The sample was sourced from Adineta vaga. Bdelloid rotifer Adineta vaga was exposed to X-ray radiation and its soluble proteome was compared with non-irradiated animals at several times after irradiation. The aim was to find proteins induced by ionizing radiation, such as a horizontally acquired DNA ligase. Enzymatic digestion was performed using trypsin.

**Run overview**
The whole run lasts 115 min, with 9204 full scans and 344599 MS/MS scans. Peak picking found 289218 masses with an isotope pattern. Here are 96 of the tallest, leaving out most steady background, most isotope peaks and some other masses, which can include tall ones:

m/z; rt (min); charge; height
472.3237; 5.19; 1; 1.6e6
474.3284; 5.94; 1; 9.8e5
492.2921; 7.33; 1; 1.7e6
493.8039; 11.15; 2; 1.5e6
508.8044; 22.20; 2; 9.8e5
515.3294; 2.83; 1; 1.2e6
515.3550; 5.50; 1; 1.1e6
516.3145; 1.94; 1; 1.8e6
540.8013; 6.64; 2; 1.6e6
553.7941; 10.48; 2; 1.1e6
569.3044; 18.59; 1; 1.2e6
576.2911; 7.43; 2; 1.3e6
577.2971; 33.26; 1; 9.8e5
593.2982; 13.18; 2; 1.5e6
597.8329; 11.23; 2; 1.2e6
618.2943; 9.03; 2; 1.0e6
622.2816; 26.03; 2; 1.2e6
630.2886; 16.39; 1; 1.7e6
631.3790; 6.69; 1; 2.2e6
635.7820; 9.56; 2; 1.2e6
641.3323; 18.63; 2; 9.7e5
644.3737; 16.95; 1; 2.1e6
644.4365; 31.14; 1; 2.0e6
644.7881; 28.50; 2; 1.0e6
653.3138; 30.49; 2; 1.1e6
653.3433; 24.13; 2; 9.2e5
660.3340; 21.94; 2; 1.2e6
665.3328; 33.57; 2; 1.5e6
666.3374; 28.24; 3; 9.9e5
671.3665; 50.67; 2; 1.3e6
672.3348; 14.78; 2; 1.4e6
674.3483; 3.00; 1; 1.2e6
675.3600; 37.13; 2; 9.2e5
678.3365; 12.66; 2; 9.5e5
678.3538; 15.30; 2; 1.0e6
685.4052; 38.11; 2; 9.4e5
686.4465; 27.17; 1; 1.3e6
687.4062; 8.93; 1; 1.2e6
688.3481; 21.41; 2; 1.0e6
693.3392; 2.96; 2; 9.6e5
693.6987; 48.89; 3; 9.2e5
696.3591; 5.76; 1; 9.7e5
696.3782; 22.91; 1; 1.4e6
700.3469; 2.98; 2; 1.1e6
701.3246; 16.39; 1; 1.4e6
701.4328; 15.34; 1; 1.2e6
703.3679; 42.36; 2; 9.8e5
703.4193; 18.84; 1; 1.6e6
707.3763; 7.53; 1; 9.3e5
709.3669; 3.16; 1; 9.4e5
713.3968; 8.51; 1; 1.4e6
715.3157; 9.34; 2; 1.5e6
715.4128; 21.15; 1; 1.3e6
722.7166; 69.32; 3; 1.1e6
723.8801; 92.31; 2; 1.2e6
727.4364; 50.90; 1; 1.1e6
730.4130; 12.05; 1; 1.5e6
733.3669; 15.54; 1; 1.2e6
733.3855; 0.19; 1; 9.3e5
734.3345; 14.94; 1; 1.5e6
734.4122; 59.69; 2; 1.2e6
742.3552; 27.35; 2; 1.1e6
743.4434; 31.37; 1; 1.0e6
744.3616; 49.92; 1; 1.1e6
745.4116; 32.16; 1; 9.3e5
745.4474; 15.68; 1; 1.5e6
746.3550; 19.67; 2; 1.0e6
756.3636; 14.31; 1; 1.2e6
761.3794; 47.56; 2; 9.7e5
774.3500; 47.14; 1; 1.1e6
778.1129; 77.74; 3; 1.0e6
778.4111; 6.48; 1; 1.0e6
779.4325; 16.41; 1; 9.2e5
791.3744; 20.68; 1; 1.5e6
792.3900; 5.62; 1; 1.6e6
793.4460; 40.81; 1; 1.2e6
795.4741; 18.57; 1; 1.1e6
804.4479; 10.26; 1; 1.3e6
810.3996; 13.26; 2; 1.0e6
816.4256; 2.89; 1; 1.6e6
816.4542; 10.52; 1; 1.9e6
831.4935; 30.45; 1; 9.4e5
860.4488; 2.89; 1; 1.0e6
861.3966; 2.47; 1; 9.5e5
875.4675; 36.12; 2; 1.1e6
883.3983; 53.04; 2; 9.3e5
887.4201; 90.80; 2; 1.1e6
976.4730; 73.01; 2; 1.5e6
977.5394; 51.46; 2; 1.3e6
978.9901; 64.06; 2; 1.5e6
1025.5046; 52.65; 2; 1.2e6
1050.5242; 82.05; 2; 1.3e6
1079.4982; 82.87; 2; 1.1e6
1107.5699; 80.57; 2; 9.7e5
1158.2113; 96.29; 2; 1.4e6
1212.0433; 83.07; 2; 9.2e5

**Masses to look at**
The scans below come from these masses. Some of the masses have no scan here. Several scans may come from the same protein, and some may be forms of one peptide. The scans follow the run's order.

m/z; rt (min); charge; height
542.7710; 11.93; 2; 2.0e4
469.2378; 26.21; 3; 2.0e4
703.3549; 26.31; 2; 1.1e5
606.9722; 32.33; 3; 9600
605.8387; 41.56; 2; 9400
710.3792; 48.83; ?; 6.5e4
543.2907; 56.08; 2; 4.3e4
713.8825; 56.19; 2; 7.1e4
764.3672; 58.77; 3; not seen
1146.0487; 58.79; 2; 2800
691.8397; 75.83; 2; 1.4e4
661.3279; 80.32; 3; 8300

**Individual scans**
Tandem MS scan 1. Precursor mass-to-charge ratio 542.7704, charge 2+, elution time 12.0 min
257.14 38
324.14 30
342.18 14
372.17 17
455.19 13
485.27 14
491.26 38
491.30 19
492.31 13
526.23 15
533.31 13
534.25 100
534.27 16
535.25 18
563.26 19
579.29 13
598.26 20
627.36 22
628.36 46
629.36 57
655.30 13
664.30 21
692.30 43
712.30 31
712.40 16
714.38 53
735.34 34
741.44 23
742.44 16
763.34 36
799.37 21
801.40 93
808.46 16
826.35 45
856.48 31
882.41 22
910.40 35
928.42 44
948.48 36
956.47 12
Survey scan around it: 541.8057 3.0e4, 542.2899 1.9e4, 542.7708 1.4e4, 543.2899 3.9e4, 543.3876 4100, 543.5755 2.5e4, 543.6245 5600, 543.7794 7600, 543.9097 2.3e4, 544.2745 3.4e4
Sequence: REGYGEAFR (prob. 0.90)
Source protein: Nudix hydrolase domain-containing protein (BJG266_LOCUS30181, A0A815ANR4, Adineta steineri)
Assigned peaks: y5 at 579.29 | y7 at 799.37 | y8 at 928.42 | b5 at 563.26 | b6 at 692.30 | b7 at 763.34 | b8 at 910.40 | a6 at 664.30 | a7 at 735.34 | a8 at 882.41 | precursor-17^2 at 534.25

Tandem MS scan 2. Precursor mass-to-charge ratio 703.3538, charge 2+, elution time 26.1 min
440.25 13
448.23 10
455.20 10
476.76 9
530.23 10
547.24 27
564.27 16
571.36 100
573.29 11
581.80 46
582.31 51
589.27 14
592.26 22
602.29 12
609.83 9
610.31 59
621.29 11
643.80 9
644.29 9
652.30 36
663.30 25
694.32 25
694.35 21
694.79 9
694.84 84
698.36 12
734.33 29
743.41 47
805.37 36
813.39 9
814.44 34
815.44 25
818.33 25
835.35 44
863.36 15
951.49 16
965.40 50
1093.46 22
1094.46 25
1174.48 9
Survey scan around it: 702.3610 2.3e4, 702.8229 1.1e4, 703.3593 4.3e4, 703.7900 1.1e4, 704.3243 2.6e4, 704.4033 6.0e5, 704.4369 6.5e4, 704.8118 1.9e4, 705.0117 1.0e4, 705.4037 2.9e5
Sequence: WGPNHAGDPVVTR (prob. 0.99)
Source protein: Nudix hydrolase domain-containing protein (BJG266_LOCUS30181, A0A815ANR4, Adineta steineri)
Assigned peaks: y5 at 571.36 | y7 at 743.41 | y8 at 814.44 | y9 at 951.49 | y11^2 at 581.80 | y12^2 at 610.31 | b4 at 455.20 | b5 at 592.26 | b6 at 663.30 | b8 at 835.35 | y11-17^2 at 573.29 | b8-17 at 818.33 | a5 at 564.27 | precursor-18^2 at 694.35 | precursor-17^2 at 694.84 | y11^2 M+1 at 582.31

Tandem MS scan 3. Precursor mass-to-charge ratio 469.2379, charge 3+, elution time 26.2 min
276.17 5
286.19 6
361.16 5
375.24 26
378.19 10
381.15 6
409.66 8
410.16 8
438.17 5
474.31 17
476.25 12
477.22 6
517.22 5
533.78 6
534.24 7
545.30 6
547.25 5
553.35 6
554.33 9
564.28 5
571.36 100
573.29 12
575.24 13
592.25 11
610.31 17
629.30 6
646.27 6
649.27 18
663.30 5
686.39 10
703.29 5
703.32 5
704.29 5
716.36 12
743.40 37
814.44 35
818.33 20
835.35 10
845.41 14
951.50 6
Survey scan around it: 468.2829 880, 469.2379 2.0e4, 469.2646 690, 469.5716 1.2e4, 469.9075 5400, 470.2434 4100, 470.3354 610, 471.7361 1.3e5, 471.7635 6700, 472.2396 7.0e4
The same neutral mass as scan 2, at another charge and at about the same time. Shared peaks include scan 2's b6, b8, y5, y7, y8, y9 and y12^2.
Sequence: WGPNHAGDPVVTR (prob. 0.99)
Source protein: Nudix hydrolase domain-containing protein (BJG266_LOCUS30181, A0A815ANR4, Adineta steineri)
Assigned peaks: y2 at 276.17 | y3 at 375.24 | y4 at 474.31 | y5 at 571.36 | y5^2 at 286.19 | y6 at 686.39 | y7 at 743.40 | y8 at 814.44 | y9 at 951.50 | y9^2 at 476.25 | y12^2 at 610.31 | b6 at 663.30 | b8 at 835.35 | y5-18 at 553.35 | y5-17 at 554.33 | y11-17^2 at 573.29 | b4-17 at 438.17 | b5-17 at 575.24 | b6-17 at 646.27 | b7-17 at 703.29 | b8-17 at 818.33 | b8-17^2 at 409.66 | internal HAGD at 381.15 | internal PNHAG at 477.22

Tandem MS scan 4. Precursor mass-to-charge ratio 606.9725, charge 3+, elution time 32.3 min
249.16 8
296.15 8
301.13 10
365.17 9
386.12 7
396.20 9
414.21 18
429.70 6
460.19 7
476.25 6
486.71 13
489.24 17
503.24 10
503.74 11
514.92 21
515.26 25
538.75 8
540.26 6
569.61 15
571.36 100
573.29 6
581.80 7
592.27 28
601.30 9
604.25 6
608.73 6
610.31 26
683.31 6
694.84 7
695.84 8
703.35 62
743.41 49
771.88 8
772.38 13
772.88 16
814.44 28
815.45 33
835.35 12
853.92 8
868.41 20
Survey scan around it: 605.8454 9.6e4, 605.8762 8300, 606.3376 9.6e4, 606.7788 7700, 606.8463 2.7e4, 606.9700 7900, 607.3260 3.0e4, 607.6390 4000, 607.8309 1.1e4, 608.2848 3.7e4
Compared with scan 2, this peptide measures about 413.20 Da heavier. Recurring here: scan 2's y5, y7, y8, y11^2 and y12^2. Moved by the same mass: scan 2's b4 to 868.41 (b7 here).
Sequence: LYHWGPNHAGDPVVTR (prob. 0.99)
Source protein: Nudix hydrolase domain-containing protein (BJG266_LOCUS30181, A0A815ANR4, Adineta steineri)
Assigned peaks: y5 at 571.36 | y7 at 743.41 | y8 at 814.44 | y9^2 at 476.25 | y11^2 at 581.80 | y12^2 at 610.31 | y13^2 at 703.35 | y14^2 at 771.88 | y14^3 at 514.92 | b3 at 414.21 | b7 at 868.41 | b8^2 at 503.24 | b9^2 at 538.75 | b14^2 at 772.38 | y11-17^2 at 573.29 | y13-17^2 at 694.84 | b3-18 at 396.20 | a2 at 249.16 | precursor-17^3 at 601.30 | internal YH at 301.13 | b8^2 M+1 at 503.74 | y14^3 M+1 at 515.26 | b14^2 M+1 at 772.88

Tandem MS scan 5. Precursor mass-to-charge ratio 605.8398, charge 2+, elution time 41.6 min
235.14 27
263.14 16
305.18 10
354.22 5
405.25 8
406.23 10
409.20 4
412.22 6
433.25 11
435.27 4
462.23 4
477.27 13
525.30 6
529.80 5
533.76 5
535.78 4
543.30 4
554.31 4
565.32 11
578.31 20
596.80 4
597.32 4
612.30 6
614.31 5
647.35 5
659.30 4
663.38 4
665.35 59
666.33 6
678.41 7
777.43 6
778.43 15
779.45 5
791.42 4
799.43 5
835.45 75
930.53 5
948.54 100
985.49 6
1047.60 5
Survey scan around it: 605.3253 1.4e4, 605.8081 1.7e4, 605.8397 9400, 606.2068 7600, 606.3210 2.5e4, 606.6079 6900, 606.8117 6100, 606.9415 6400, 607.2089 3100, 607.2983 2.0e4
Sequence: YVLGISTATTGK (prob. 0.99)
Source protein: Nudix hydrolase domain-containing protein (BJG266_LOCUS30181, A0A815ANR4, Adineta steineri)
Assigned peaks: y3 at 305.18 | y4 at 406.23 | y5 at 477.27 | y6 at 578.31 | y7 at 665.35 | y8 at 778.43 | y9 at 835.45 | y10 at 948.54 | y11 at 1047.60 | b2 at 263.14 | b4 at 433.25 | y10-18 at 930.53 | a2 at 235.14 | a4 at 405.25 | precursor-17^2 at 597.32

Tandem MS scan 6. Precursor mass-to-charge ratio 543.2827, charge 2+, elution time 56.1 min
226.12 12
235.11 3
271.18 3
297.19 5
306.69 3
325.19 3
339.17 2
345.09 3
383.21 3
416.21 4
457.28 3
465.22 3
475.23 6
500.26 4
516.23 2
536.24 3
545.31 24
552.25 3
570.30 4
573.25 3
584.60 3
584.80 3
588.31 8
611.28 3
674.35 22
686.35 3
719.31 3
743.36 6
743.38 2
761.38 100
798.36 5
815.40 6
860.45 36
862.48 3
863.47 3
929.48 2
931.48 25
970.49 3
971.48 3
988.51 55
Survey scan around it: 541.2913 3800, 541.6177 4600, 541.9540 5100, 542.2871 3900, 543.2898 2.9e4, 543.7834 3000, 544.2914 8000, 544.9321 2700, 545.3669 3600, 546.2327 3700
Sequence: PGAVSEQELR (prob. 0.99)
Source protein: Nudix hydrolase domain-containing protein (BJG266_LOCUS30181, A0A815ANR4, Adineta steineri)
Assigned peaks: y4 at 545.31 | y5 at 674.35 | y6 at 761.38 | y7 at 860.45 | y8 at 931.48 | y9 at 988.51 | b3 at 226.12 | b4 at 325.19 | b8 at 798.36 | y2-17 at 271.18 | y6-18 at 743.36 | y9-18 at 970.49 | y9-17 at 971.48 | a4 at 297.19

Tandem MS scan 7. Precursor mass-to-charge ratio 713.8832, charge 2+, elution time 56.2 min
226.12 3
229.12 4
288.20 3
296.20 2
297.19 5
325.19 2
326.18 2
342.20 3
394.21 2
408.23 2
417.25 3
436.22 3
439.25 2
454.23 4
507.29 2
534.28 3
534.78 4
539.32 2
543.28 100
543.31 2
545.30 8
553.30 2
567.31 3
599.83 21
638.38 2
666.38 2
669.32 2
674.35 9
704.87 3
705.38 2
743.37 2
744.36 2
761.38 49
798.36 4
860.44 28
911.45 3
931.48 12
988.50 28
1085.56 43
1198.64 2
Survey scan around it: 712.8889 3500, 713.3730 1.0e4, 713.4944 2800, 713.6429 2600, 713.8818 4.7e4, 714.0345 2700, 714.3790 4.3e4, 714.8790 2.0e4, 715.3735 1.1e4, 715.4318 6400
Against scan 6, this peptide measures about 341.20 Da heavier. The peaks in common include that scan's y4, y5, y6, y7, y8 and y9. Moved by the same mass: scan 6's b3 to 567.31 (b6 here), b4 to 666.38 (b7 here).
Sequence: IDLPGAVSEQELR (prob. 0.99)
Source protein: Nudix hydrolase domain-containing protein (BJG266_LOCUS30181, A0A815ANR4, Adineta steineri)
Assigned peaks: y2 at 288.20 | y3 at 417.25 | y4 at 545.30 | y5 at 674.35 | y6 at 761.38 | y7 at 860.44 | y8 at 931.48 | y9 at 988.50 | y10 at 1085.56 | y10^2 at 543.28 | y11 at 1198.64 | y11^2 at 599.83 | b2 at 229.12 | b3 at 342.20 | b4 at 439.25 | b6 at 567.31 | b7 at 666.38 | y6-18 at 743.37 | y6-17 at 744.36 | y10-18^2 at 534.28 | a6 at 539.32 | a7 at 638.38 | precursor-18^2 at 704.87 | internal PGA at 226.12 | internal PGAV at 325.19 | y10-18^2 M+1 at 534.78

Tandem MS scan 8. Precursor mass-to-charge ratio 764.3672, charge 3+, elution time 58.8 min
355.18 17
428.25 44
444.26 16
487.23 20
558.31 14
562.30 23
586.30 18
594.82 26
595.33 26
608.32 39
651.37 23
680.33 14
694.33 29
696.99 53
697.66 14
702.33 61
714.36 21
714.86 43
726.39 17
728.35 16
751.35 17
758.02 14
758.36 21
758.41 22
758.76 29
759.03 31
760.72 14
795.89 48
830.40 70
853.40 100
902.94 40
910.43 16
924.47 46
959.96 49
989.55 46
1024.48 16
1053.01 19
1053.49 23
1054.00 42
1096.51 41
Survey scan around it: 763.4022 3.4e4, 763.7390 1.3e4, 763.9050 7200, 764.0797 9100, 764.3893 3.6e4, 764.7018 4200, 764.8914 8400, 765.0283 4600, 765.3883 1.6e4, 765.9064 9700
Sequence: VSWNVDYPDYKPVEYTTSK (prob. 0.99)
Source protein: Nudix hydrolase domain-containing protein (BJG266_LOCUS30181, A0A815ANR4, Adineta steineri)
Assigned peaks: y6 at 728.35 | y8 at 924.47 | y10^2 at 608.32 | y12^2 at 714.36 | y13^2 at 795.89 | y14^2 at 853.40 | y15^2 at 902.94 | y16^2 at 959.96 | y17^2 at 1053.01 | y17^3 at 702.33 | y18^2 at 1096.51 | b4 at 487.23 | b5 at 586.30 | b3-18 at 355.18 | precursor-18^3 at 758.36

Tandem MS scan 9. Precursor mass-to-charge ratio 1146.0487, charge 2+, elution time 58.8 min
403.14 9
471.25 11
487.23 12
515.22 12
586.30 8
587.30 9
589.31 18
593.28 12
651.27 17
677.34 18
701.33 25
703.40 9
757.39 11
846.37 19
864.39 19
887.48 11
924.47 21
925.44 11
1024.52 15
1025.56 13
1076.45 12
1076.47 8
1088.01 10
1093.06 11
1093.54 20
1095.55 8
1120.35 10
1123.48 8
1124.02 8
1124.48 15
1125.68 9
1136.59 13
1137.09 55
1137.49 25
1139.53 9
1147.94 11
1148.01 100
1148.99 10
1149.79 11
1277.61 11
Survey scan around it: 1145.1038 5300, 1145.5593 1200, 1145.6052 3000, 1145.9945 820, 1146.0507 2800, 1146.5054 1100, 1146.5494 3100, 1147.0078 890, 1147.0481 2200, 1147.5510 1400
The same neutral mass as scan 8, in a different charge state and at about the same time. Shared peaks include scan 8's b4, b5 and y8.
Sequence: VSWNVDYPDYKPVEYTTSK (prob. 0.90)
Source protein: Nudix hydrolase domain-containing protein (BJG266_LOCUS30181, A0A815ANR4, Adineta steineri)
Assigned peaks: y8 at 924.47 | b4 at 487.23 | b5 at 586.30 | b6 at 701.33 | b7 at 864.39 | b9 at 1076.47 | y18-17^2 at 1088.01 | b7-18 at 846.37

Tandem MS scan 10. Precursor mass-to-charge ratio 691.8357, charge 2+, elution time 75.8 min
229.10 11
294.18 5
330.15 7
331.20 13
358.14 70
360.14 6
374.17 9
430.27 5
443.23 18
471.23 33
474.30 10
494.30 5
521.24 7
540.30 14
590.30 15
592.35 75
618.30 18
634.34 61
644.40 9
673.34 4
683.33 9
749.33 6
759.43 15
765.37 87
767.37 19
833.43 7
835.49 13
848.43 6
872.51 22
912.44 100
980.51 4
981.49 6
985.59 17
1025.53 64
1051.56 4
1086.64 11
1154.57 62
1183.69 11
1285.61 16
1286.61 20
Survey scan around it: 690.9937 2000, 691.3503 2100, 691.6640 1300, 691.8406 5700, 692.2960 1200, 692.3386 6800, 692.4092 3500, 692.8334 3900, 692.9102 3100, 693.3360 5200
Sequence: PMELFMC(cam)SVLR (prob. 0.99)
Source protein: Nudix hydrolase domain-containing protein (BJG266_LOCUS30181, A0A815ANR4, Adineta steineri)
Assigned peaks: y4 at 474.30 | y5 at 634.34 | y6 at 765.37 | y7 at 912.44 | y8 at 1025.53 | y9 at 1154.57 | y10 at 1285.61 | b2 at 229.10 | b3 at 358.14 | b4 at 471.23 | b5 at 618.30 | b6 at 749.33 | a3 at 330.15 | a4 at 443.23 | a5 at 590.30 | internal MEL at 374.17 | internal MELF at 521.24 | y10 M+1 at 1286.61

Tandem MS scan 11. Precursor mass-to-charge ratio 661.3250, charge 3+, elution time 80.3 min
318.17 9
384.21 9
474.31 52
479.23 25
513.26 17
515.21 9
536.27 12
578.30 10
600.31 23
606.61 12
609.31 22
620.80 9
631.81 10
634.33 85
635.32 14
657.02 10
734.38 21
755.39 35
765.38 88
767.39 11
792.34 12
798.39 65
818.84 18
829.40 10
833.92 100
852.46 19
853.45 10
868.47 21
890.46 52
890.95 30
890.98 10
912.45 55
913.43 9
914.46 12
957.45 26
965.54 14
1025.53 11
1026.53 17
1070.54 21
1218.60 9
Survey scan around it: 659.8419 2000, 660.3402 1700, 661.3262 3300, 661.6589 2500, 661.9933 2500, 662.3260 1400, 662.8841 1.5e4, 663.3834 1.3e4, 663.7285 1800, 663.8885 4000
Compared with scan 10, the neutral mass is about 599.30 Da heavier. Recurring here: that scan's y4, y5, y6, y7 and y8. Moved by the same mass: scan 10's b3 to 957.45 (b9 here), b4 to 1070.54 (b10 here).
Sequence: SDIAGRPMELFMC(cam)SVLR (prob. 0.99)
Source protein: Nudix hydrolase domain-containing protein (BJG266_LOCUS30181, A0A815ANR4, Adineta steineri)
Assigned peaks: y4 at 474.31 | y5 at 634.33 | y6 at 765.38 | y7 at 912.45 | y8 at 1025.53 | y8^2 at 513.26 | y13^2 at 798.39 | y14^2 at 833.92 | y15^2 at 890.46 | b6 at 600.31 | b9 at 957.45 | b9^2 at 479.23 | b10 at 1070.54 | b11^2 at 609.31

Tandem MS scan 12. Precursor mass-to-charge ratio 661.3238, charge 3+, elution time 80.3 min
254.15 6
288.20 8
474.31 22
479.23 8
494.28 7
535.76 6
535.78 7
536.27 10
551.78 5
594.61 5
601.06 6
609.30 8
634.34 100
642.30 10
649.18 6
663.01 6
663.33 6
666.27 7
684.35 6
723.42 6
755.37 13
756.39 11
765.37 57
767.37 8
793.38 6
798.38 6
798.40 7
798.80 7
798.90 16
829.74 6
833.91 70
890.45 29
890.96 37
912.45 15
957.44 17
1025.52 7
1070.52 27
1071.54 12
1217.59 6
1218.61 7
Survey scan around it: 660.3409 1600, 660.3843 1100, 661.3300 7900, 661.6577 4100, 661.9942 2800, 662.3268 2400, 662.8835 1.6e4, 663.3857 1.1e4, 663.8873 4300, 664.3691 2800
The same precursor as scan 11 and at about the same time. The peaks in common include that scan's y4, y5, y6, y7, y8, y13^2, y14^2 and y15^2.
Sequence: SDIAGRPMELFMC(cam)SVLR (prob. 0.99)
Source protein: Nudix hydrolase domain-containing protein (BJG266_LOCUS30181, A0A815ANR4, Adineta steineri)
Assigned peaks: y2 at 288.20 | y4 at 474.31 | y5 at 634.34 | y6 at 765.37 | y7 at 912.45 | y8 at 1025.52 | y13^2 at 798.40 | y14^2 at 833.91 | y15^2 at 890.45 | b9 at 957.44 | b9^2 at 479.23 | b10 at 1070.52 | b10^2 at 535.76 | b11 at 1217.59 | b11^2 at 609.30 | y15^2 M+1 at 890.96

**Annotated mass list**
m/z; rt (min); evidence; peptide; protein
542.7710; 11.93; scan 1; REGYGEAFR; Nudix hydrolase domain-containing protein (A0A815ANR4)
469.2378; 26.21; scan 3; WGPNHAGDPVVTR; Nudix hydrolase domain-containing protein (A0A815ANR4)
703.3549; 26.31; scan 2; WGPNHAGDPVVTR; Nudix hydrolase domain-containing protein (A0A815ANR4)
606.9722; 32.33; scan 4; LYHWGPNHAGDPVVTR; Nudix hydrolase domain-containing protein (A0A815ANR4)
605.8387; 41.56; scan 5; YVLGISTATTGK; Nudix hydrolase domain-containing protein (A0A815ANR4)
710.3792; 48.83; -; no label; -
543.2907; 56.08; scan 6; PGAVSEQELR; Nudix hydrolase domain-containing protein (A0A815ANR4)
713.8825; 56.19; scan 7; IDLPGAVSEQELR; Nudix hydrolase domain-containing protein (A0A815ANR4)
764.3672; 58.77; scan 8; VSWNVDYPDYKPVEYTTSK; Nudix hydrolase domain-containing protein (A0A815ANR4)
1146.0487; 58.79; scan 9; VSWNVDYPDYKPVEYTTSK; Nudix hydrolase domain-containing protein (A0A815ANR4)
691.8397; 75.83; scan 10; PMELFMC(cam)SVLR; Nudix hydrolase domain-containing protein (A0A815ANR4)
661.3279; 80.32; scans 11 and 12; SDIAGRPMELFMC(cam)SVLR; Nudix hydrolase domain-containing protein (A0A815ANR4)

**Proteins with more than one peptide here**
- Scans 1, 2, 3, 4, 5, 6, 7, 8, 9, 10, 11 and 12: 9 peptides of Nudix hydrolase domain-containing protein (BJG266_LOCUS30181, A0A815ANR4, Adineta steineri). These scans cover residues 132-156, 162-187, 477-495 and 553-568 of its 725 residues.